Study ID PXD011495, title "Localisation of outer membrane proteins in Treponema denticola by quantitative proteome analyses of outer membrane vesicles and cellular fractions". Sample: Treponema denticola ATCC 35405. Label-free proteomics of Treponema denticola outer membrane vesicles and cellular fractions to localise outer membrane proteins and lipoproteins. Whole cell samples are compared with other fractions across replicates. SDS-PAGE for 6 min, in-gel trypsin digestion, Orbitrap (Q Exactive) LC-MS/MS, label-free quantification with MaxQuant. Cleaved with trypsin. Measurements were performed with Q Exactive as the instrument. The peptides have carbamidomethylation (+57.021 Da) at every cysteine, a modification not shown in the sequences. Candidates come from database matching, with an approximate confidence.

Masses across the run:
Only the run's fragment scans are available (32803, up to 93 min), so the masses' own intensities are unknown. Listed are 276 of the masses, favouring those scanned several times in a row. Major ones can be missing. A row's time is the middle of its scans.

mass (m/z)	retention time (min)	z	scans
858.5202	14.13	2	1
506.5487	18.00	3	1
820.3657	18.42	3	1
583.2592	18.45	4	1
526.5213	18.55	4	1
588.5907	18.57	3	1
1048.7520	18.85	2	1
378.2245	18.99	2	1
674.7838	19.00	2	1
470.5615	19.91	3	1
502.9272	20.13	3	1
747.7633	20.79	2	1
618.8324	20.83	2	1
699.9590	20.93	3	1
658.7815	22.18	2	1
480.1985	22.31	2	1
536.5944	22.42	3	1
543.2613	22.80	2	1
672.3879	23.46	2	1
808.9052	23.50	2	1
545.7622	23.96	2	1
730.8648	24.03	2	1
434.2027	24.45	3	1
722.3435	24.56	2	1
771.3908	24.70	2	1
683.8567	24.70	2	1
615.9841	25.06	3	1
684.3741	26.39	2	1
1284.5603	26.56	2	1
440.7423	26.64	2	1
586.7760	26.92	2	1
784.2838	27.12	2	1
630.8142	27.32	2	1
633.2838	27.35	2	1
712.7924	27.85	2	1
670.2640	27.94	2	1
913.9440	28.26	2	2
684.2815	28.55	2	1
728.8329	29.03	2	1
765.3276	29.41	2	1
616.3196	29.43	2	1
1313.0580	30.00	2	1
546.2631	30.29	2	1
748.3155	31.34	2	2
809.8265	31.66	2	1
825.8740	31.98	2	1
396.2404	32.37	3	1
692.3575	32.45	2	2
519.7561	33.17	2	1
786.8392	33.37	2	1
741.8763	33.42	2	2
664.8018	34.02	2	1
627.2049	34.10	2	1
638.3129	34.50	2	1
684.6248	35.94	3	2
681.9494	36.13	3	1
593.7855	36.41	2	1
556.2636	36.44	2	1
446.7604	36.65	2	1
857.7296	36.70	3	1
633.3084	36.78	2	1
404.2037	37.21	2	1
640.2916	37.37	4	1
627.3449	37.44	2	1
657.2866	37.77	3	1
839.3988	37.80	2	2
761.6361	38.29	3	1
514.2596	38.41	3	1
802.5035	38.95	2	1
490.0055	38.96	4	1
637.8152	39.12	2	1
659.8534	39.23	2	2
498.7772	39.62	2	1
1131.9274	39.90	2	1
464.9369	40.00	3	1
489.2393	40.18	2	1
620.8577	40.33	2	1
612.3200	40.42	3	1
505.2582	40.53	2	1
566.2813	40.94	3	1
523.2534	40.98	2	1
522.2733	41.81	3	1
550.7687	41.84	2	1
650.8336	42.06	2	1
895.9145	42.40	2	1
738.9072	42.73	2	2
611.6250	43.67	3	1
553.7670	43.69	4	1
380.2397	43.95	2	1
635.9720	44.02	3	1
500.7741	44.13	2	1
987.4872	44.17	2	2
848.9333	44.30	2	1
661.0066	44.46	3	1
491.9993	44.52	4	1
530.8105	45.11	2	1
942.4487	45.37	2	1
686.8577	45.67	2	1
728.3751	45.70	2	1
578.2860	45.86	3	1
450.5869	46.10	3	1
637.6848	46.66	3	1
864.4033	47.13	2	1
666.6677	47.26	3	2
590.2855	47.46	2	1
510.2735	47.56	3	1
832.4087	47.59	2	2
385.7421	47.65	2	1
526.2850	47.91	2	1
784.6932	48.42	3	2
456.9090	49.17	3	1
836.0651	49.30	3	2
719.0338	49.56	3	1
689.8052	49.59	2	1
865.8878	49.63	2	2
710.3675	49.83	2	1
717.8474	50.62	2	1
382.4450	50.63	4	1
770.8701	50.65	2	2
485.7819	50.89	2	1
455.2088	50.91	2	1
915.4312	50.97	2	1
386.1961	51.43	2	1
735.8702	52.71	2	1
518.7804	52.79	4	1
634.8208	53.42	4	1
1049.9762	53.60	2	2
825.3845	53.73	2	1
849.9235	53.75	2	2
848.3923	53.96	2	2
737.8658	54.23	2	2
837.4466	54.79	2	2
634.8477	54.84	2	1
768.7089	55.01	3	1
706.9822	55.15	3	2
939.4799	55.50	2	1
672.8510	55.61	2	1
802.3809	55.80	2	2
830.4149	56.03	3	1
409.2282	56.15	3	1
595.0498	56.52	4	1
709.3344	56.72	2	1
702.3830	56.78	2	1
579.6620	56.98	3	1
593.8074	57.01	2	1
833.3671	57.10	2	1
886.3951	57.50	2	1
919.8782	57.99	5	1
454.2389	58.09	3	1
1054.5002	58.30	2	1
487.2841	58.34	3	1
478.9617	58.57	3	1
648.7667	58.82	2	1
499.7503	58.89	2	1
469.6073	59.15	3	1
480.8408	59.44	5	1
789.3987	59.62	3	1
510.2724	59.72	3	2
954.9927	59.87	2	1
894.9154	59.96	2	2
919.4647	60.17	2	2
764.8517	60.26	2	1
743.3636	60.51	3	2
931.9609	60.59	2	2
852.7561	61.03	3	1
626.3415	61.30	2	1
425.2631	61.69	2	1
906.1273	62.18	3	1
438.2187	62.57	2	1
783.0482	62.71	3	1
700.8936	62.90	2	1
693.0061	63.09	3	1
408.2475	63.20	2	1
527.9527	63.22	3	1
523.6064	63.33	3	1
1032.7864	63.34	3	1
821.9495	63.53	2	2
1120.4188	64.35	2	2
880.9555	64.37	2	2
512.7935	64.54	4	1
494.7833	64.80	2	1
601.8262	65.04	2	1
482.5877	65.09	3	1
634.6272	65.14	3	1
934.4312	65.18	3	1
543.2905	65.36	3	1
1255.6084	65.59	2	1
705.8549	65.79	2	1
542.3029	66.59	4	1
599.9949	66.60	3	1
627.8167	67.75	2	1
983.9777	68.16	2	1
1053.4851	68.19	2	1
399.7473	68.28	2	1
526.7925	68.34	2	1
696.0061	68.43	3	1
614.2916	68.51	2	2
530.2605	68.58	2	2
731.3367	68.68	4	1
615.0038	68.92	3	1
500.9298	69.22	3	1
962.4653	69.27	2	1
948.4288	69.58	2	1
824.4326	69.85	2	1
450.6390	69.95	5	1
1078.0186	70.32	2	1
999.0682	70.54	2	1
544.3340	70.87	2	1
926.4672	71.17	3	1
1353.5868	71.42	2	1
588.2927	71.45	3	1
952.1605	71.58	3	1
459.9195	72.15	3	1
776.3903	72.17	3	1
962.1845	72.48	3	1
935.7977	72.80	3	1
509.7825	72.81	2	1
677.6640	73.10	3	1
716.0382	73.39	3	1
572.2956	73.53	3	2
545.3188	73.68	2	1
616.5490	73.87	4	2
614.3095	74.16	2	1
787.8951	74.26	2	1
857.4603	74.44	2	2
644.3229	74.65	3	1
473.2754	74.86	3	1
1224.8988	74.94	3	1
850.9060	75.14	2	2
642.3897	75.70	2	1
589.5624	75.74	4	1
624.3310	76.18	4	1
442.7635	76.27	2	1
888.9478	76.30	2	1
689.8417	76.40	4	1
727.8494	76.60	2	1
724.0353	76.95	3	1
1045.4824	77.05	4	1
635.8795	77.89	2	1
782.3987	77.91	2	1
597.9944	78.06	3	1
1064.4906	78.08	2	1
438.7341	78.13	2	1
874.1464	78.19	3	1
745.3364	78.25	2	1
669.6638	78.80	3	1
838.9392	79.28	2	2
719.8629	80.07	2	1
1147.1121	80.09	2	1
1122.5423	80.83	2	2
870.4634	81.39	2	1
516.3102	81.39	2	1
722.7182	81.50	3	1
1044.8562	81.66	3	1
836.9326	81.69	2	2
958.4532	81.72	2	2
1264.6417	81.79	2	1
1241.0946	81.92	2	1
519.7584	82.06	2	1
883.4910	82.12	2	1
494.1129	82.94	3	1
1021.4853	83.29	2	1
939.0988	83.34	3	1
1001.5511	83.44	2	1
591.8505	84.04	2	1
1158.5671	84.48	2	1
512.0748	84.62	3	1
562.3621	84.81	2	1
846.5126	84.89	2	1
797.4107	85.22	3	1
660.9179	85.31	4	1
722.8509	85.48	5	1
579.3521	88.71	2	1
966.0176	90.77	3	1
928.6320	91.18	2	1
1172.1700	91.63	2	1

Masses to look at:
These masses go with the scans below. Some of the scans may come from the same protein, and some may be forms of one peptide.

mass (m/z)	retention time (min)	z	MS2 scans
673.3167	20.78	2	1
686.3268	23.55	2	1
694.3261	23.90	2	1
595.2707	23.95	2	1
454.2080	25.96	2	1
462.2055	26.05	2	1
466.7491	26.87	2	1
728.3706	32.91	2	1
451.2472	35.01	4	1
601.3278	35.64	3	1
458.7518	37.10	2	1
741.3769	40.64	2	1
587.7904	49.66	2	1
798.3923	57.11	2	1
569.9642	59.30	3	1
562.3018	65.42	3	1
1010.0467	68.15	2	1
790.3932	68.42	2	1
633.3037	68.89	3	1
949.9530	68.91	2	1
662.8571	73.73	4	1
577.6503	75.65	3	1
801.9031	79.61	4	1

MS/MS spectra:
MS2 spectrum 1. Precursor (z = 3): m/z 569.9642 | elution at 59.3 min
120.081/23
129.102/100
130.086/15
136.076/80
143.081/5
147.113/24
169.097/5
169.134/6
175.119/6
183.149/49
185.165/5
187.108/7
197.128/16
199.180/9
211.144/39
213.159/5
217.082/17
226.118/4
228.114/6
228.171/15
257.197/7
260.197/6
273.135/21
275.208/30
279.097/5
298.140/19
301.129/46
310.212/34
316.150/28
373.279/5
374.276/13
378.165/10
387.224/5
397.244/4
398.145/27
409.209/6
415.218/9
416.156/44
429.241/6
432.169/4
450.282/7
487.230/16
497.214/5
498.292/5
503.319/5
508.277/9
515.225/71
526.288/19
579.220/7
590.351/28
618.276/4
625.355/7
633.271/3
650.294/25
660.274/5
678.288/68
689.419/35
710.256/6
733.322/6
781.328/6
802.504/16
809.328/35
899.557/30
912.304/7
What each peak is: 147.113 y1 +K; 275.208 y2 +K; 374.276 y3 +V; 503.319 y4 +E; 590.351 y5 +S; 689.419 y6 +V; 802.504 y7 +L; 899.557 y8 +P; 450.282 y8^2; 301.129 b2 +HY; 416.156 b3 +D; 515.225 b4 +V; 678.288 b5 +Y; 809.328 b6 +M; 129.102 y1-18; 130.086 y1-17; 257.197 y2-18; 398.145 b3-18; 497.214 b4-18; 660.274 b5-18; 273.135 a2; 487.230 a4; 650.294 a5; 169.097 internal VS-18; 183.149 internal PL-28; 185.165 internal LV-28; 187.108 internal VS; 211.144 internal PL; 213.159 internal LV; 217.082 internal SE; 228.171 internal VK; 279.097 internal YD; 298.140 internal VSE-18; 310.212 internal PLV; 316.150 internal VSE; 378.165 internal YDV; 397.244 internal PLVS; 415.218 internal VSEV; 526.288 internal PLVSE; 625.355 internal PLVSEV; 136.076 immonium Y
Candidate: HYDVYMPLVSEVKK
Certainty: 99%
Lower-ranked matches: none
From: Oligopeptidase F (pepF, Q73JD6)

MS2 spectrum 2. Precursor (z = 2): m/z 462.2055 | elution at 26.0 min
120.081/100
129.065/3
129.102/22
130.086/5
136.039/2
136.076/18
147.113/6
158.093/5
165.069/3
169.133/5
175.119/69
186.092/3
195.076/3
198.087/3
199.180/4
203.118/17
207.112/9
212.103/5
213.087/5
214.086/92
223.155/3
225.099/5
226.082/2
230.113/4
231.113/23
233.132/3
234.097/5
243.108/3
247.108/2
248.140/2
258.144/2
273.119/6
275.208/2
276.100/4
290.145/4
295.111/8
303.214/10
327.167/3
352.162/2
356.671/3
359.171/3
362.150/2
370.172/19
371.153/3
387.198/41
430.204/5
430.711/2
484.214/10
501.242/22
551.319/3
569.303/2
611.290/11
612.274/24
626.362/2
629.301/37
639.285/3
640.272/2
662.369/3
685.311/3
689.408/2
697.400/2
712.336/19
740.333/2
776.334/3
What each peak is: 175.119 y1 +R; 290.145 y2 +D; 387.198 y3 +P; 501.242 y4 +N; 629.301 y5 +Q; 776.334 y6 +M(+15.99); 295.111 b2 +FM(+15.99); 158.093 y1-17; 273.119 y2-17; 370.172 y3-17; 484.214 y4-17; 611.290 y5-18; 612.274 y5-17; 712.336 y6-64; 231.113 b2-64; 359.171 b3-64; 430.204 p-64^2; 212.103 internal NP; 213.087 internal PD; 243.108 internal QN; 276.100 internal M(+15.99)Q; 120.081 immonium F
Candidate: FM(+15.99)QNPDR
Certainty: 99%
Lower-ranked matches: none
From: Oligopeptidase F (pepF, Q73JD6)

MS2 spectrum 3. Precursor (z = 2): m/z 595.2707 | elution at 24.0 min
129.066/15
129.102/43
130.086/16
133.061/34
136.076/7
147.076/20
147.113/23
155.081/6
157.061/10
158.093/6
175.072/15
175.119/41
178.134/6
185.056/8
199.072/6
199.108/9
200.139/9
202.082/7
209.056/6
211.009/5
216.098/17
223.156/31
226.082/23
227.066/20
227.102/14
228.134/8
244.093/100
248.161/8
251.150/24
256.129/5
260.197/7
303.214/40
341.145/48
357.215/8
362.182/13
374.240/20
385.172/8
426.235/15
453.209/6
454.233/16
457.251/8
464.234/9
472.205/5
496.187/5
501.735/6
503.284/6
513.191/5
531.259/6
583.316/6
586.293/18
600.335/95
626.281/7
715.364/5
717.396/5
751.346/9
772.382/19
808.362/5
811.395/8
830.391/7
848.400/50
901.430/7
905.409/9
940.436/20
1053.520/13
What each peak is: 147.113 y1 +K; 260.197 y2 +I; 374.240 y3 +N; 503.284 y4 +E; 600.335 y5 +P; 715.364 y6 +D; 772.382 y7 +G; 901.430 y8 +E; 175.072 b2 +SS; 129.102 y1-18; 130.086 y1-17; 357.215 y3-17; 583.316 y5-17; 157.061 b2-18; 147.076 a2; 341.145 internal PEN; 454.233 internal PENI
Candidate: SSNEGDPENIK
Certainty: 99%
Lower-ranked matches: none
From: Oligopeptidase F (pepF, Q73JD6)

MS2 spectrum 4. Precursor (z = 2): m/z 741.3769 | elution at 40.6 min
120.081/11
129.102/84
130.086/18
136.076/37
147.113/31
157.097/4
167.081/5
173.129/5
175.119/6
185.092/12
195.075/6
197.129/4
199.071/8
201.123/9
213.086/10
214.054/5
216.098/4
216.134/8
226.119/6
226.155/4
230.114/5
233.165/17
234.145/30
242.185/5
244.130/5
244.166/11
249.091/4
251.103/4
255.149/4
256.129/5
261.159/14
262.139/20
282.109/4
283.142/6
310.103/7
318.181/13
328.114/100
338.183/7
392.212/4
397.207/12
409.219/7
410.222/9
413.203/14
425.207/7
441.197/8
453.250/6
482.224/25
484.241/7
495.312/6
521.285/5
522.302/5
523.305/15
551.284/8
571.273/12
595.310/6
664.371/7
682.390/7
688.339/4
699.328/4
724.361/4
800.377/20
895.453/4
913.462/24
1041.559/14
What each peak is: 147.113 y1 +K; 234.145 y2 +S; 397.207 y3 +Y; 484.241 y4 +S; 571.273 y5 +S; 699.328 y6 +Q; 800.377 y7 +T; 913.462 y8 +L; 1041.559 y9 +K; 521.285 y9^2; 213.086 b2 +(+26.02)-EG; 328.114 b3 +D; 441.197 b4 +I; 392.212 b7^2 +KLT; 129.102 y1-18; 130.086 y1-17; 216.134 y2-18; 895.453 y8-18; 195.075 b2-18; 310.103 b3-18; 551.284 b5-18; 664.371 b6-18; 185.092 a2; 413.203 a4; 216.098 internal QS; 230.114 internal TQ; 242.185 internal IK; 251.103 internal SY; 136.076 immonium Y
Candidate: (+26.02)-EGDIKLTQSSYSK
Certainty: 90%
Lower-ranked matches: none
From: Oligopeptidase F (pepF, Q73JD6)

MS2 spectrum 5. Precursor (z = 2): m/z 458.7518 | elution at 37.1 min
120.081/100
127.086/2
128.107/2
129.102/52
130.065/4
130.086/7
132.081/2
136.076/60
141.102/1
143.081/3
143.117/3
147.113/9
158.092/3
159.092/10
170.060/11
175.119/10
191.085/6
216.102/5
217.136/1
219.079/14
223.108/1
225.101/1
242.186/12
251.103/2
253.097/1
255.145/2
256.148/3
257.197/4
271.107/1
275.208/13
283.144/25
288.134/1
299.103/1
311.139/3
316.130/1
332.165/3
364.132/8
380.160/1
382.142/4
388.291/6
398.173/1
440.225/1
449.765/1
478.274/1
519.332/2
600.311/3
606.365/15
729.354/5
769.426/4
What each peak is: 147.113 y1 +K; 275.208 y2 +K; 388.291 y3 +L; 519.332 y4 +M; 606.365 y5 +S; 769.426 y6 +Y; 311.139 b2 +FY; 398.173 b3 +S; 129.102 y1-18; 130.086 y1-17; 257.197 y2-18; 380.160 b3-18; 283.144 a2; 191.085 internal SM-28; 219.079 internal SM; 223.108 internal YS-28; 242.186 internal LK; 251.103 internal YS; 332.165 internal SML; 364.132 internal YSM-18; 382.142 internal YSM; 120.081 immonium F; 136.076 immonium Y
Candidate: FYSMLKK
Certainty: 99%
Lower-ranked matches: none
From: Oligopeptidase F (pepF, Q73JD6)

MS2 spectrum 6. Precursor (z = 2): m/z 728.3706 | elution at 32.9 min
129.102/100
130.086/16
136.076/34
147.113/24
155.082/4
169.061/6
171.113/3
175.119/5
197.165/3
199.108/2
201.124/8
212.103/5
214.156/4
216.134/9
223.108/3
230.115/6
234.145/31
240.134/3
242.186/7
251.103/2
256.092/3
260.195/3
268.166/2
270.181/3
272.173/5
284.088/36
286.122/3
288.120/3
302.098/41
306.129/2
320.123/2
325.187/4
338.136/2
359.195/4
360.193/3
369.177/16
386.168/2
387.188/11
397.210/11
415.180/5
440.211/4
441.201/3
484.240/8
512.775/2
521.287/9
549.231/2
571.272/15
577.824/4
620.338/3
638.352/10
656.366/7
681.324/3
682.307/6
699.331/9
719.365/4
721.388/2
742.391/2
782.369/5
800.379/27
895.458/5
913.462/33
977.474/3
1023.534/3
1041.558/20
Compared with scan 4, this peptide measures about 26.01 Da lighter. The peaks in common include scan 4's y3, y4, y5, y6, y7, y8, y9 and y9^2. Shifted by that mass: that scan's b3 to 302.098, b4 to 415.180.
What each peak is: 147.113 y1 +K; 234.145 y2 +S; 397.210 y3 +Y; 484.240 y4 +S; 571.272 y5 +S; 699.331 y6 +Q; 800.379 y7 +T; 913.462 y8 +L; 1041.558 y9 +K; 521.287 y9^2; 577.824 y10^2 +I; 302.098 b3 +EGD; 415.180 b4 +I; 656.366 b6 +KL; 129.102 y1-18; 130.086 y1-17; 216.134 y2-18; 681.324 y6-18; 682.307 y6-17; 782.369 y7-18; 895.458 y8-18; 512.775 y9-17^2; 169.061 b2-18; 284.088 b3-18; 638.352 b6-18; 387.188 a4; 719.365 p-18^2; 212.103 internal TQ-18; 223.108 internal SY-28; 230.115 internal TQ; 242.186 internal IK; 251.103 internal SY; 320.123 internal SSY-18; 338.136 internal SSY; 136.076 immonium Y
Candidate: EGDIKLTQSSYSK
Certainty: 99%
Lower-ranked matches: none
From: Oligopeptidase F (pepF, Q73JD6)

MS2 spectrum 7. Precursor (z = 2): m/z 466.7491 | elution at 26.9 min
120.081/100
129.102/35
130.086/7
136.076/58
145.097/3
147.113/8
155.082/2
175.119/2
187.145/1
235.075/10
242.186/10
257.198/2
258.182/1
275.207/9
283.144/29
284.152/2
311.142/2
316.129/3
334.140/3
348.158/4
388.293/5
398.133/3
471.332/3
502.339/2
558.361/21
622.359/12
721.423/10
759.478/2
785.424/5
Relative to scan 5, this peptide measures about 15.99 Da heavier. Recurring here: scan 5's b2, y1, y2 and y3. Moved by the same mass: that scan's y5 to 622.359, y6 to 785.424.
What each peak is: 147.113 y1 +K; 275.207 y2 +K; 388.293 y3 +L; 622.359 y5 +SM(+15.99); 785.424 y6 +Y; 311.142 b2 +FY; 129.102 y1-18; 130.086 y1-17; 257.198 y2-18; 258.182 y2-17; 471.332 y4-64; 558.361 y5-64; 721.423 y6-64; 283.144 a2; 235.075 internal SM(+15.99); 242.186 internal LK; 348.158 internal SM(+15.99)L; 120.081 immonium F; 136.076 immonium Y
Candidate: FYSM(+15.99)LKK
Certainty: 99%
Lower-ranked matches: none
From: Oligopeptidase F (pepF, Q73JD6)

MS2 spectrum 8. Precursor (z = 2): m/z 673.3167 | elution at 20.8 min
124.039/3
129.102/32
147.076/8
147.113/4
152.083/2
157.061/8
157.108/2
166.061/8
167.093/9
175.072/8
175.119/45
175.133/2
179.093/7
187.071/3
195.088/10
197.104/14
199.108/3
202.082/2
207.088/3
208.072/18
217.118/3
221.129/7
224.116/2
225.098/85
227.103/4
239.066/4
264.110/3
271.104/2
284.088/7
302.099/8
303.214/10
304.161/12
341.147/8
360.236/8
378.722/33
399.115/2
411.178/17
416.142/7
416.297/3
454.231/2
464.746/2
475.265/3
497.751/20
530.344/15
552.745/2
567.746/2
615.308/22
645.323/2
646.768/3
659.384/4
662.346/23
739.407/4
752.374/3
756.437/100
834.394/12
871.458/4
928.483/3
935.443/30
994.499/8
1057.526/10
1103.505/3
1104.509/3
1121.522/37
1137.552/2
Relative to scan 3, this peptide measures about 156.09 Da heavier. Recurring here: that scan's b2. Shifted by that mass: scan 3's y1 to 303.214 (y2 here), y2 to 416.297 (y3 here), y3 to 530.344 (y4 here), y4 to 659.384 (y5 here), y5 to 756.437 (y6 here).
What each peak is: 175.119 y1 +R; 303.214 y2 +K; 416.297 y3 +I; 530.344 y4 +N; 659.384 y5 +E; 756.437 y6 +P; 378.722 y6^2; 871.458 y7 +D; 928.483 y8 +G; 464.746 y8^2; 1057.526 y9 +E; 175.072 b2 +SS; 157.108 y1-18; 739.407 y6-17; 157.061 b2-18; 271.104 b3-18; 147.076 a2; 284.088 internal EGD-18; 302.099 internal EGD; 341.147 internal PEN; 416.142 internal NEGD; 454.231 internal PENI
Candidate: SSNEGDPENIKR
Certainty: 90%
Lower-ranked matches: none
From: Oligopeptidase F (pepF, Q73JD6)

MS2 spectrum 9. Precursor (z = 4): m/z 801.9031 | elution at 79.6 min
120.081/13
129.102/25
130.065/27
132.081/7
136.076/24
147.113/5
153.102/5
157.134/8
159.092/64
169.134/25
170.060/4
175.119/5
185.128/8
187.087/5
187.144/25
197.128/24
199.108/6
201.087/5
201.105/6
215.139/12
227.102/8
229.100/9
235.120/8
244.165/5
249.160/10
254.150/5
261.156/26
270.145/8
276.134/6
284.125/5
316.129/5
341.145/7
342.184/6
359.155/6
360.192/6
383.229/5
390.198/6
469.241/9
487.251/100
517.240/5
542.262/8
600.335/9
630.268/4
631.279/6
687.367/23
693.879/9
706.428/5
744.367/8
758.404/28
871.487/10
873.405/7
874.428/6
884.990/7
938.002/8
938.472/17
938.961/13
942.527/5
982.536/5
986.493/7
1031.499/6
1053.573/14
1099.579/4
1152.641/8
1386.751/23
What each peak is: 147.113 y1 +K; 261.156 y3 +GG; 390.198 y4 +E; 487.251 y5 +P; 600.335 y6 +I; 687.367 y7 +S; 758.404 y8 +A; 871.487 y9 +L; 942.527 y10 +A; 517.240 b4; 631.279 b5 +N; 744.367 b6 +I; 873.405 b7 +E; 986.493 b8 +L; 1099.579 b9 +L; 1031.499 b16^2; 129.102 y1-18; 187.087 y4-17^2; 469.241 y5-18; 157.134 internal AL-28; 185.128 internal AL; 199.108 internal PE-28; 201.087 internal EA; 227.102 internal PE; 284.125 internal PEG; 316.129 internal EW; 341.145 internal PEGG; 120.081 immonium F; 159.092 immonium W
Candidate: SDKWNIELLFKNEEEWEAALASIPEGGK via the M+1 peak
Certainty: 95%
Lower-ranked matches: none
From: Oligopeptidase F (pepF, Q73JD6)

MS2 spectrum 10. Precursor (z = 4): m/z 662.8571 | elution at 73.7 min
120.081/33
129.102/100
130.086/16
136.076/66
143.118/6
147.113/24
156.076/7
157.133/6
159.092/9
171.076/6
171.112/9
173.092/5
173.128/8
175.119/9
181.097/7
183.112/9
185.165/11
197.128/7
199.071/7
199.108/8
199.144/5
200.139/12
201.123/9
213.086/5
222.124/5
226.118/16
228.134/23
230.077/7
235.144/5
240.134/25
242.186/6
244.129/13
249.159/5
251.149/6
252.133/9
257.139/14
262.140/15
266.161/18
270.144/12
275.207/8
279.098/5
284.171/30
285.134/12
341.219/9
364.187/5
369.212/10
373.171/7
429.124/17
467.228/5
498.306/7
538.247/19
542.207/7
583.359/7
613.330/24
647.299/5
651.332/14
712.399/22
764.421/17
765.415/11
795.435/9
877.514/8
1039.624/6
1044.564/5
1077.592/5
What each peak is: 147.113 y1 +K; 284.171 y2 +H; 498.306 y4 +TI; 613.330 y5 +D; 712.399 y6 +V; 173.092 b3^2 +EKS; 129.102 y1-18; 130.086 y1-17; 266.161 y2-18; 240.134 b2-18; 1044.564 b9-18; 252.133 internal PTA-18; 270.144 internal PTA; 364.187 internal SLY; 369.212 internal VPTA; 467.228 internal DTIH; 647.299 internal PTAVYD; 136.076 immonium Y
Candidate: EKSLYVDKVPTAVYDNLVDTIHK via the M+1 peak
Certainty: 90%
Lower-ranked matches: none
From: Oligopeptidase F (pepF, Q73JD6)

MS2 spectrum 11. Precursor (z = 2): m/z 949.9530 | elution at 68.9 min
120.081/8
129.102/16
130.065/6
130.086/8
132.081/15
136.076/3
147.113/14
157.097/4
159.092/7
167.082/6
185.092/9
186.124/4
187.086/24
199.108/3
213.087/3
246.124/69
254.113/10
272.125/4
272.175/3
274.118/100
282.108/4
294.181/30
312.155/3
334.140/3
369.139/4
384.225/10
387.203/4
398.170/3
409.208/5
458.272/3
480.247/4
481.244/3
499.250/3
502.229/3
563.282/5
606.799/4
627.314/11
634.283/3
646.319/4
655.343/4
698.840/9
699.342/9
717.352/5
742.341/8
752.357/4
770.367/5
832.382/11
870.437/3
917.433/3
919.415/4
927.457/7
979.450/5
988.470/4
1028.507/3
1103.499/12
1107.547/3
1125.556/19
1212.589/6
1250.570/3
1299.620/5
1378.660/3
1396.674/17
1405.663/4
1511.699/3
What each peak is: 147.113 y1 +K; 294.181 y2 +F; 409.208 y3 +D; 480.247 y4 +A; 627.314 y5 +F; 742.341 y6 +D; 870.437 y7 +K; 927.457 y8 +G; 1028.507 y9 +T; 1125.556 y10 +P; 563.282 y10^2; 1212.589 y11 +S; 606.799 y11^2; 1299.620 y12 +S; 1396.674 y13 +P; 698.840 y13^2; 1511.699 y14 +D; 274.118 b2 +SW; 387.203 b3 +I; 502.229 b4 +D; 129.102 y1-18; 130.086 y1-17; 1107.547 y10-18; 1378.660 y13-18; 246.124 a2; 157.097 internal PS-28; 167.082 internal PS-18; 185.092 internal PS; 186.124 internal GK; 199.108 internal PT; 213.087 internal DP; 254.113 internal PSS-18; 272.125 internal PSS; 334.140 internal DFA; 384.225 internal PTGK; 499.250 internal PTGKD; 646.319 internal PTGKDF; 120.081 immonium F; 159.092 immonium W; 699.342 y13^2 13C
Candidate: SWIDPSSPTGKDFADFK via the M+1 peak
Certainty: 99%
Lower-ranked matches: none
From: Oligopeptidase F (pepF, Q73JD6)

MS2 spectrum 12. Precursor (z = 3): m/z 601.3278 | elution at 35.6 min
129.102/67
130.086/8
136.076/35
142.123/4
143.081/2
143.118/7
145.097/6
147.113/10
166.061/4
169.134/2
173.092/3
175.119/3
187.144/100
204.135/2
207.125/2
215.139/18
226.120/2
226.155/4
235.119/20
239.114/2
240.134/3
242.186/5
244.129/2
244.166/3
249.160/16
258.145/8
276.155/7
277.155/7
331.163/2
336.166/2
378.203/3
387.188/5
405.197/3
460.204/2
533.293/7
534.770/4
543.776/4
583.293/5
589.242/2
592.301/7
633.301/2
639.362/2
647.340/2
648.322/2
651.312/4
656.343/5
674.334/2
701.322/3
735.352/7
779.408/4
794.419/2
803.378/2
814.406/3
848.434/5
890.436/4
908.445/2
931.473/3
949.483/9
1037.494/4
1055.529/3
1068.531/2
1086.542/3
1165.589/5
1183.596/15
What each peak is: 147.113 y1 +K; 276.155 y2 +E; 405.197 y3 +E; 533.293 y4 +K; 648.322 y5 +D; 735.352 y6 +S; 848.434 y7 +L; 949.483 y8 +T; 1086.542 y9 +H; 543.776 y9^2; 1183.596 y10 +P; 592.301 y10^2; 656.343 y11^2 +K; 794.419 y13^2 +YL; 215.139 b2 +TL; 378.203 b3 +Y; 129.102 y1-18; 130.086 y1-17; 258.145 y2-18; 387.188 y3-18; 931.473 y8-18; 1068.531 y9-18; 534.770 y9-18^2; 1165.589 y10-18; 583.293 y10-18^2; 647.340 y11-18^2; 187.144 a2; 207.125 internal PH-28; 226.155 internal KP; 235.119 internal PH; 239.114 internal HT; 242.186 internal LK; 244.129 internal DK; 249.160 internal LY-28; 277.155 internal LY; 331.163 internal SDK; 336.166 internal PHT; 460.204 internal SDKE; 651.312 internal PHTLSD; 136.076 immonium Y
Candidate: TLYLKPHTLSDKEEK
Certainty: 99%
Lower-ranked matches: none
From: Oligopeptidase F (pepF, Q73JD6)

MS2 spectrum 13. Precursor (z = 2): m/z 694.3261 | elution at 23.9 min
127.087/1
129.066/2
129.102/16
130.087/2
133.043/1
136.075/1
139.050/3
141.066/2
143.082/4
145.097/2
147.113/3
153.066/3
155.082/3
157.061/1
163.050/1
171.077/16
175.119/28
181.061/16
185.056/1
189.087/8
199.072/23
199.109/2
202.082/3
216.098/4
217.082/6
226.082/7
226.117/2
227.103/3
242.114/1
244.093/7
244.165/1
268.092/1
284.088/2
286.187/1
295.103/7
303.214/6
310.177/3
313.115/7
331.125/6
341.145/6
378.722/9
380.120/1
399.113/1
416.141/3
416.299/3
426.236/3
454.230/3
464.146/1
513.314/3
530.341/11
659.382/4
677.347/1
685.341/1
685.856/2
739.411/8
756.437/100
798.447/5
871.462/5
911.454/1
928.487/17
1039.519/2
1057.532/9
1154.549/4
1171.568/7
Relative to scan 8, this peptide measures about 42.02 Da heavier. Shared peaks include scan 8's y3, y4, y5, y6, y6^2, y7, y8 and y9.
What each peak is: 175.119 y1 +R; 303.214 y2 +K; 416.299 y3 +I; 530.341 y4 +N; 659.382 y5 +E; 756.437 y6 +P; 378.722 y6^2; 871.462 y7 +D; 928.487 y8 +G; 1057.532 y9 +E; 1171.568 y10 +N; 217.082 b2 +(+42.01)-SS; 331.125 b3 +N; 286.187 y2-17; 513.314 y4-17; 739.411 y6-17; 911.454 y8-17; 1039.519 y9-18; 1154.549 y10-17; 199.072 b2-18; 313.115 b3-18; 189.087 a2; 199.109 internal PE-28; 202.082 internal SN; 216.098 internal NE-28; 226.082 internal NE-18; 227.103 internal PE; 244.093 internal NE; 341.145 internal PEN; 416.141 internal NEGD; 454.230 internal PENI
Candidate: (+42.01)-SSNEGDPENIKR
Certainty: 90%
Lower-ranked matches: none
From: Oligopeptidase F (pepF, Q73JD6)

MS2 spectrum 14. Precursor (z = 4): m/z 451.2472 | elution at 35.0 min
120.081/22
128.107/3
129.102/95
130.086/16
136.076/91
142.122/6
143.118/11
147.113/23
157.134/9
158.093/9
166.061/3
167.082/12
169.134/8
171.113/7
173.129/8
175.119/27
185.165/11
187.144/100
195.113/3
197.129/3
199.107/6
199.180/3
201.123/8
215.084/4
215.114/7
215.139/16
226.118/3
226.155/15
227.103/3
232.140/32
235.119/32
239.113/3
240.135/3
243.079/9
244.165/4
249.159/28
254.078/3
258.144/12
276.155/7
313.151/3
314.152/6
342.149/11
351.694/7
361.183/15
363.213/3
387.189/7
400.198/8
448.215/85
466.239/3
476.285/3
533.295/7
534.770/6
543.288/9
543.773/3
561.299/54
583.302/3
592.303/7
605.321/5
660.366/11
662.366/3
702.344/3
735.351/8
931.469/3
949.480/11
The same neutral mass as scan 12, in a different charge state. Shared peaks include scan 12's b2, y1, y2, y4, y6, y8, y9^2 and y10^2.
What each peak is: 147.113 y1 +K; 276.155 y2 +E; 533.295 y4 +KE; 735.351 y6 +SD; 949.480 y8 +TL; 543.773 y9^2 +H; 592.303 y10^2 +P; 215.139 b2 +TL; 129.102 y1-18; 130.086 y1-17; 258.144 y2-18; 387.189 y3-18; 931.469 y8-18; 466.239 y8-18^2; 534.770 y9-18^2; 583.302 y10-18^2; 197.129 b2-18; 187.144 a2; 363.213 internal KPH; 136.076 immonium Y
Candidate: TLYLKPHTLSDKEEK
Certainty: 99%
Lower-ranked matches: none
From: Oligopeptidase F (pepF, Q73JD6)

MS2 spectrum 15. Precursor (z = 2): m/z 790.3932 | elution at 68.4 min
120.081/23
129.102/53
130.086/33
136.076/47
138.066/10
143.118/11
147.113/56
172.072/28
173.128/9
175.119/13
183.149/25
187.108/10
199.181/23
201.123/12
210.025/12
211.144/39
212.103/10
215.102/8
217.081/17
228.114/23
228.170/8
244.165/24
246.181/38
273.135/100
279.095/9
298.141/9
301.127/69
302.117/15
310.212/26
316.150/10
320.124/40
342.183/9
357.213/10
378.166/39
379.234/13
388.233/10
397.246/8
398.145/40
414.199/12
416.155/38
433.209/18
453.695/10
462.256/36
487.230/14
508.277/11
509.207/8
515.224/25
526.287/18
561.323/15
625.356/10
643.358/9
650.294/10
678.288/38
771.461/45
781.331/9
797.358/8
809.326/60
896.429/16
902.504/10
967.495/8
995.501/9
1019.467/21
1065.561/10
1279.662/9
Relative to scan 1, this peptide measures about 128.10 Da lighter. Recurring here: that scan's b2, b3, b4, b5, b6 and y1. Shifted by that mass: scan 1's y3 to 246.181 (y2 here), y5 to 462.256 (y4 here), y6 to 561.323 (y5 here), y8 to 771.461 (y7 here).
What each peak is: 147.113 y1 +K; 246.181 y2 +V; 462.256 y4 +SE; 561.323 y5 +V; 771.461 y7 +PL; 902.504 y8 +M; 1065.561 y9 +Y; 1279.662 y11 +DV; 301.127 b2 +HY; 416.155 b3 +D; 515.224 b4 +V; 678.288 b5 +Y; 809.326 b6 +M; 453.695 b7^2 +P; 1019.467 b8 +L; 129.102 y1-18; 130.086 y1-17; 228.170 y2-18; 357.213 y3-18; 398.145 b3-18; 273.135 a2; 487.230 a4; 650.294 a5; 781.331 a6; 183.149 internal PL-28; 187.108 internal VS; 211.144 internal PL; 215.102 internal DV; 217.081 internal SE; 279.095 internal YD; 298.141 internal VSE-18; 310.212 internal PLV; 316.150 internal VSE; 342.183 internal MPL; 378.166 internal YDV; 397.246 internal PLVS; 509.207 internal DVYM; 526.287 internal PLVSE; 625.356 internal PLVSEV; 136.076 immonium Y
Candidate: HYDVYMPLVSEVK
Certainty: 99%
Lower-ranked matches: none
From: Oligopeptidase F (pepF, Q73JD6)

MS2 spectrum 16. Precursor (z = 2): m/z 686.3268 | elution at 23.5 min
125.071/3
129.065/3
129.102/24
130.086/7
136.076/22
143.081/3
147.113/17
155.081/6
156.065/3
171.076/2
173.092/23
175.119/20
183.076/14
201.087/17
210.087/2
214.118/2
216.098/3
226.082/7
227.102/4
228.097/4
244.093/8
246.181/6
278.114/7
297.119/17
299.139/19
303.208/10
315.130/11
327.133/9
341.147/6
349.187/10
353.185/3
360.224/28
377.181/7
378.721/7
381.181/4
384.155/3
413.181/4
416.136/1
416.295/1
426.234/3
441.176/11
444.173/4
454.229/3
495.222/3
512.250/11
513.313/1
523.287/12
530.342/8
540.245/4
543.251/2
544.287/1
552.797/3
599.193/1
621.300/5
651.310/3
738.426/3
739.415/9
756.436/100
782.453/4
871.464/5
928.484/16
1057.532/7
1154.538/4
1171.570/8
Compared with scan 8, the neutral mass is about 26.02 Da heavier. Recurring here: scan 8's y1, y3, y4, y6, y6^2, y7, y8 and y9. Moved by the same mass: scan 8's b2 to 201.087.
What each peak is: 175.119 y1 +R; 416.295 y3 +IK; 530.342 y4 +N; 756.436 y6 +PE; 378.721 y6^2; 871.464 y7 +D; 928.484 y8 +G; 1057.532 y9 +E; 1171.570 y10 +N; 201.087 b2 +(+26.02)-SS; 315.130 b3 +N; 444.173 b4 +E; 513.313 y4-17; 738.426 y6-18; 739.415 y6-17; 1154.538 y10-17; 183.076 b2-18; 297.119 b3-18; 599.193 b6-17; 173.092 a2; 216.098 internal NE-28; 226.082 internal NE-18; 227.102 internal PE; 244.093 internal NE; 341.147 internal PEN; 454.229 internal PENI
Candidate: (+26.02)-SSNEGDPENIKR
Certainty: 85%
Lower-ranked matches: none
From: Oligopeptidase F (pepF, Q73JD6)

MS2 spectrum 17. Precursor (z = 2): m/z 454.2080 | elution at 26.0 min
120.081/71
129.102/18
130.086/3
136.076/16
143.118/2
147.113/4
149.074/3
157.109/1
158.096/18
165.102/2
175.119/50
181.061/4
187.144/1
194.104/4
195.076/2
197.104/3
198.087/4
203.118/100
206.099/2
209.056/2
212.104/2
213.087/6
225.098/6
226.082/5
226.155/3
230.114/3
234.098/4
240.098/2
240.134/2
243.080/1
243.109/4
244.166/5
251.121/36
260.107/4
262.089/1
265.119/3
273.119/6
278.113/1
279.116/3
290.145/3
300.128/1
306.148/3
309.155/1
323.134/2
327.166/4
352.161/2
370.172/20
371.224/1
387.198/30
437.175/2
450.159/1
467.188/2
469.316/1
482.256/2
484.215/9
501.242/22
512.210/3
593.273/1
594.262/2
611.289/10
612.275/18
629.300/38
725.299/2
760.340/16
Against scan 2, this peptide measures about 15.99 Da lighter. Recurring here: scan 2's y1, y2, y3, y4 and y5. Shifted by that mass: that scan's b2 to 279.116, y6 to 760.340.
What each peak is: 175.119 y1 +R; 290.145 y2 +D; 387.198 y3 +P; 501.242 y4 +N; 251.121 y4^2; 629.300 y5 +Q; 760.340 y6 +M; 279.116 b2 +FM; 157.109 y1-18; 273.119 y2-17; 370.172 y3-17; 484.215 y4-17; 611.289 y5-18; 612.275 y5-17; 306.148 y5-18^2; 212.104 internal NP; 213.087 internal PD; 243.109 internal QN; 260.107 internal MQ; 120.081 immonium F
Candidate: FMQNPDR
Certainty: 99%
Lower-ranked matches: none
From: Oligopeptidase F (pepF, Q73JD6)

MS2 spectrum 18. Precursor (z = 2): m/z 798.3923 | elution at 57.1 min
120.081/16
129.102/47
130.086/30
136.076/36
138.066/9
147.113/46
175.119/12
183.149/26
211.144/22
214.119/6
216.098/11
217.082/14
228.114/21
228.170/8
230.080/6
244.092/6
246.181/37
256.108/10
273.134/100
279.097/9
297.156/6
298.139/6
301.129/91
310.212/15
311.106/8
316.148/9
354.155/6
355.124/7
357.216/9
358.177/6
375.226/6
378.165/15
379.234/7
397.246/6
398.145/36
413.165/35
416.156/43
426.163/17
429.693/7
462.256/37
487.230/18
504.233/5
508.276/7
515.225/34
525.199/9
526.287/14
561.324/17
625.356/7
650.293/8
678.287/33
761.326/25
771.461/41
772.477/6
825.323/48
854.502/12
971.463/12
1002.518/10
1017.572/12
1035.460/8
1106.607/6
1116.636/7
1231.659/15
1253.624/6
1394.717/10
Relative to scan 15, the neutral mass is about 16.00 Da heavier. Shared peaks include that scan's b3, b4, b5, y1, y2, y4, y5 and y7. Shifted by that mass: scan 15's b6 to 825.323, b8 to 1035.460.
What each peak is: 147.113 y1 +K; 246.181 y2 +V; 375.226 y3 +E; 462.256 y4 +S; 561.324 y5 +V; 771.461 y7 +PL; 301.129 b2 +HY; 416.156 b3 +D; 515.225 b4 +V; 678.287 b5 +Y; 825.323 b6 +M(+15.99); 413.165 b6^2; 1035.460 b8 +PL; 129.102 y1-18; 130.086 y1-17; 228.170 y2-18; 357.216 y3-18; 854.502 y8-64; 1116.636 y10-64; 1231.659 y11-64; 1394.717 y12-64; 398.145 b3-18; 761.326 b6-64; 971.463 b8-64; 273.134 a2; 487.230 a4; 650.293 a5; 183.149 internal PL-28; 211.144 internal PL; 217.082 internal SE; 279.097 internal YD; 298.139 internal VSE-18; 310.212 internal PLV; 311.106 internal YM(+15.99); 316.148 internal VSE; 358.177 internal M(+15.99)PL; 378.165 internal YDV; 397.246 internal PLVS; 525.199 internal DVYM(+15.99); 526.287 internal PLVSE; 625.356 internal PLVSEV; 136.076 immonium Y
Candidate: HYDVYM(+15.99)PLVSEVK
Certainty: 99%
Lower-ranked matches: none
From: Oligopeptidase F (pepF, Q73JD6)

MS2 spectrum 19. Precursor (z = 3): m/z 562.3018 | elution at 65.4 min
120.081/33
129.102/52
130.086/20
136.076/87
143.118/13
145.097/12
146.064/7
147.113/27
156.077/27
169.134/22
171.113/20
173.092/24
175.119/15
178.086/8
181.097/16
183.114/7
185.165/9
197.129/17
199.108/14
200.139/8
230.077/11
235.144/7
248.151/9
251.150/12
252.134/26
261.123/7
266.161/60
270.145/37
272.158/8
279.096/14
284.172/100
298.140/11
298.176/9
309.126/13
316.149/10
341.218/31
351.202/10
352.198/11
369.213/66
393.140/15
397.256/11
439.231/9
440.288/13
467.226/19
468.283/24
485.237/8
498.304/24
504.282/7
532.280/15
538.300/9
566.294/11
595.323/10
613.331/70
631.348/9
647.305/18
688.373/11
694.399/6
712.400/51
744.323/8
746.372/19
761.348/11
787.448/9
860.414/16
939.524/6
What each peak is: 147.113 y1 +K; 284.172 y2 +H; 397.256 y3 +I; 498.304 y4 +T; 613.331 y5 +D; 712.400 y6 +V; 939.524 y8 +NL; 197.129 b2 +VP; 298.176 b3 +T; 369.213 b4 +A; 468.283 b5 +V; 631.348 b6 +Y; 746.372 b7 +D; 860.414 b8 +N; 129.102 y1-18; 130.086 y1-17; 266.161 y2-18; 595.323 y5-18; 351.202 b4-18; 169.134 a2; 341.218 a4; 440.288 a5; 143.118 internal AV-28; 145.097 internal TA-28; 171.113 internal AV; 173.092 internal TA; 181.097 internal PT-18; 199.108 internal PT; 230.077 internal DN; 251.150 internal IH; 252.134 internal PTA-18; 270.145 internal PTA; 272.158 internal TAV; 279.096 internal YD; 298.140 internal VDT-18; 316.149 internal VDT; 352.198 internal TIH; 393.140 internal YDN; 467.226 internal DTIH; 532.280 internal PTAVY; 647.305 internal PTAVYD; 136.076 immonium Y
Candidate: VPTAVYDNLVDTIHK
Certainty: 95%
Lower-ranked matches: none
From: Oligopeptidase F (pepF, Q73JD6)

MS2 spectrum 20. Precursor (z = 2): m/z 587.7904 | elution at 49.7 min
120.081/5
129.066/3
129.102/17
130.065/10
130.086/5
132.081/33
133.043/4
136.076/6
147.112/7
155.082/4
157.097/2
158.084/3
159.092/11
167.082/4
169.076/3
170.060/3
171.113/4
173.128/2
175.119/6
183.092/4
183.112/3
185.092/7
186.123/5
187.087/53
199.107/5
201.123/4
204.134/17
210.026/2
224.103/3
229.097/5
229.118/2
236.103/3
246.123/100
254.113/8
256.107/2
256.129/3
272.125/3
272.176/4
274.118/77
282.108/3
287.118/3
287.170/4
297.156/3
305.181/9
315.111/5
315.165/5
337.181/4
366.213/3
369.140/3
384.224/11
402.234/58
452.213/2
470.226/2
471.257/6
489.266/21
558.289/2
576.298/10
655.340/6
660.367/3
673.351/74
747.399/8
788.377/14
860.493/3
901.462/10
What each peak is: 147.112 y1 +K; 204.134 y2 +G; 305.181 y3 +T; 402.234 y4 +P; 489.266 y5 +S; 576.298 y6 +S; 673.351 y7 +P; 337.181 y7^2; 788.377 y8 +D; 901.462 y9 +I; 274.118 b2 +SW; 129.102 y1-18; 130.086 y1-17; 186.123 y2-18; 287.170 y3-18; 384.224 y4-18; 471.257 y5-18; 558.289 y6-18; 655.340 y7-18; 256.107 b2-18; 246.123 a2; 157.097 internal PS-28; 167.082 internal PS-18; 171.113 internal PT-28; 185.092 internal PS; 199.107 internal PT; 201.123 internal ID-28; 229.118 internal ID; 254.113 internal PSS-18; 256.129 internal PTG; 272.125 internal PSS; 470.226 internal PSSPT; 159.092 immonium W
Candidate: SWIDPSSPTGK
Certainty: 99%
Lower-ranked matches: none
From: Oligopeptidase F (pepF, Q73JD6)

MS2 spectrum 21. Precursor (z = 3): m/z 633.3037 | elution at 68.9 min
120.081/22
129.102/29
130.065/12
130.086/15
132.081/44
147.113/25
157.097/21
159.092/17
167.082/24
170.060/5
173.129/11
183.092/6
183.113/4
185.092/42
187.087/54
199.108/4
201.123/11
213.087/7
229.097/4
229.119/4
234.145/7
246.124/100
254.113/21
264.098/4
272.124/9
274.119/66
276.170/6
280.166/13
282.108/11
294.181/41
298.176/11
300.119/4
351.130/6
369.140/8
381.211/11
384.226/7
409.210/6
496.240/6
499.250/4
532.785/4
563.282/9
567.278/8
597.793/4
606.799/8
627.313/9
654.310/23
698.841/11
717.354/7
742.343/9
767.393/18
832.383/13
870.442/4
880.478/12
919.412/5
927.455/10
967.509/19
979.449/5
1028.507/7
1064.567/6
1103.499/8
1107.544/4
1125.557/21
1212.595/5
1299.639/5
Relative to scan 20, the neutral mass is about 723.32 Da heavier. The peaks in common include scan 20's b2 and y1. Shifted by that mass, divided by the ion's charge: scan 20's y2 to 927.455 (y8 here), y3 to 1028.507 (y9 here), y4 to 1125.557 (y10 here), y5 to 1212.595 (y11 here), y7^2 to 698.841 (y13^2 here).
What each peak is: 147.113 y1 +K; 294.181 y2 +F; 409.210 y3 +D; 627.313 y5 +FA; 742.343 y6 +D; 870.442 y7 +K; 927.455 y8 +G; 1028.507 y9 +T; 1125.557 y10 +P; 563.282 y10^2; 1212.595 y11 +S; 606.799 y11^2; 698.841 y13^2 +PS; 274.119 b2 +SW; 129.102 y1-18; 130.086 y1-17; 276.170 y2-18; 1107.544 y10-18; 597.793 y11-18^2; 246.124 a2; 157.097 internal PS-28; 167.082 internal PS-18; 185.092 internal PS; 199.108 internal PT; 201.123 internal ID-28; 213.087 internal DP; 229.119 internal ID; 254.113 internal PSS-18; 272.124 internal PSS; 282.108 internal DPS-18; 300.119 internal DPS; 384.226 internal PTGK; 499.250 internal PTGKD; 120.081 immonium F; 159.092 immonium W
Candidate: SWIDPSSPTGKDFADFK
Certainty: 99%
Lower-ranked matches: none
From: Oligopeptidase F (pepF, Q73JD6)

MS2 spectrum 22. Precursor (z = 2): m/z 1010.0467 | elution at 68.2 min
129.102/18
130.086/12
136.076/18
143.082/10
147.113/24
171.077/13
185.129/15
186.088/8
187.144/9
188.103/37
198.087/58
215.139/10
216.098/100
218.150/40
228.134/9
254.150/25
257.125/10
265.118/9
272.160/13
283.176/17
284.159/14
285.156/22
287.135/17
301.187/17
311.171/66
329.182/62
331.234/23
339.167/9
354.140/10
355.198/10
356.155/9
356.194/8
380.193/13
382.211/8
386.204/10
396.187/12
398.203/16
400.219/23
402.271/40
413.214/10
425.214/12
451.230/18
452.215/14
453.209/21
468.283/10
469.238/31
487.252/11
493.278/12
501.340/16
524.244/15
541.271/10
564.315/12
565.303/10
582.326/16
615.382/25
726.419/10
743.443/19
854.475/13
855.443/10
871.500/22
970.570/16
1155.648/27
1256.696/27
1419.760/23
What each peak is: 147.113 y1 +K; 218.150 y2 +A; 331.234 y3 +L; 402.271 y4 +A; 501.340 y5 +V; 615.382 y6 +N; 743.443 y7 +Q; 871.500 y8 +Q; 970.570 y9 +V; 1155.648 y11 +GQ; 1256.696 y12 +T; 1419.760 y13 +Y; 216.098 b2 +NT; 329.182 b3 +I; 400.219 b4 +A; 487.252 b5 +S; 129.102 y1-18; 130.086 y1-17; 726.419 y7-17; 854.475 y8-17; 198.087 b2-18; 311.171 b3-18; 382.211 b4-18; 469.238 b5-18; 582.326 b6-18; 188.103 a2; 301.187 a3; 185.129 internal IA; 186.088 internal GQ; 187.144 internal TI-28; 215.139 internal TI; 228.134 internal QV; 254.150 internal IAS-18; 257.125 internal QQ; 265.118 internal YT; 272.160 internal IAS; 285.156 internal GQV; 287.135 internal TGQ; 356.194 internal QVQ; 386.204 internal TGQV; 413.214 internal GQVQ; 136.076 immonium Y
Candidate: NTIASLYTGQVQQNVALAK
Certainty: 99%
Lower-ranked matches: none
From: Oligopeptidase F (pepF, Q73JD6)

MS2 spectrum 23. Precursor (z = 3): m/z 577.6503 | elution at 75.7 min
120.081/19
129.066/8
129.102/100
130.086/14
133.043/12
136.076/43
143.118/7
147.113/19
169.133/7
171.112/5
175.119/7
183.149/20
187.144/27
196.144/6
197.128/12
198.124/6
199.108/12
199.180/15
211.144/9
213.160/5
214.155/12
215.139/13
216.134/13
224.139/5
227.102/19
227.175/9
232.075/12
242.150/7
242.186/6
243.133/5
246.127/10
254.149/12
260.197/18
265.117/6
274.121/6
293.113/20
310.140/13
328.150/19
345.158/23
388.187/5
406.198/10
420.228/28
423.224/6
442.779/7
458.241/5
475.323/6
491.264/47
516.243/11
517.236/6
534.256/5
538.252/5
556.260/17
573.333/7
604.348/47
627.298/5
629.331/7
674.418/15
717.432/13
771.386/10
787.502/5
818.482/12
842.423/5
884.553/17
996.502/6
What each peak is: 147.113 y1 +K; 260.197 y2 +L; 420.228 y3 +C; 491.264 y4 +A; 604.348 y5 +L; 717.432 y6 +L; 818.482 y7 +T; 216.134 b2 +SK; 771.386 b7; 842.423 b8 +A; 129.102 y1-18; 130.086 y1-17; 242.186 y2-18; 198.124 b2-18; 199.108 b2-17; 996.502 b10-18; 310.140 internal PET-18; 328.150 internal PET; 345.158 internal LAC; 458.241 internal LLAC; 556.260 internal PETID; 627.298 internal PETIDA; 133.043 immonium C(cam)
Candidate: SKPETIDAATLLACLK
Certainty: 99%
Lower-ranked matches: none
From: Oligopeptidase F (pepF, Q73JD6)

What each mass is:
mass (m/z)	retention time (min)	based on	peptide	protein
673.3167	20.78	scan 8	SSNEGDPENIKR	pepF
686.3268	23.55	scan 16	(+26.02)-SSNEGDPENIKR	pepF
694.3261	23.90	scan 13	(+42.01)-SSNEGDPENIKR	pepF
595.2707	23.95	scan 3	SSNEGDPENIK	pepF
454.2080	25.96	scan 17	FMQNPDR	pepF
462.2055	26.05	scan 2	FM(+15.99)QNPDR	pepF
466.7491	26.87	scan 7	FYSM(+15.99)LKK	pepF
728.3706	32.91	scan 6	EGDIKLTQSSYSK	pepF
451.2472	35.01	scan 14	TLYLKPHTLSDKEEK	pepF
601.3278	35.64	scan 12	TLYLKPHTLSDKEEK	pepF
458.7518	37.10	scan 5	FYSMLKK	pepF
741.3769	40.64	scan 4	(+26.02)-EGDIKLTQSSYSK	pepF
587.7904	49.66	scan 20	SWIDPSSPTGK	pepF
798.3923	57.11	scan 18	HYDVYM(+15.99)PLVSEVK	pepF
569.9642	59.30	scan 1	HYDVYMPLVSEVKK	pepF
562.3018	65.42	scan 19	VPTAVYDNLVDTIHK	pepF
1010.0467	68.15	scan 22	NTIASLYTGQVQQNVALAK	pepF
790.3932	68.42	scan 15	HYDVYMPLVSEVK	pepF
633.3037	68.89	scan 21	SWIDPSSPTGKDFADFK	pepF
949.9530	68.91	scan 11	SWIDPSSPTGKDFADFK via the M+1 peak	pepF
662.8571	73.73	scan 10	EKSLYVDKVPTAVYDNLVDTIHK via the M+1 peak	pepF
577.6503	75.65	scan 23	SKPETIDAATLLACLK	pepF
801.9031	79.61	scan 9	SDKWNIELLFKNEEEWEAALASIPEGGK via the M+1 peak	pepF

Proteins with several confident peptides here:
- Scans 1, 2, 3, 4, 5, 6, 7, 8, 9, 10, 11, 12, 13, 14, 15, 16, 17, 18, 19, 20, 21, 22 and 23: 15 peptides of Oligopeptidase F (pepF, Q73JD6). These scans cover residues 32-59, 69-84, 105-116, 148-164, 170-184, 217-236, 255-273, 282-304, 312-318 and 327-340 of its 629 residues.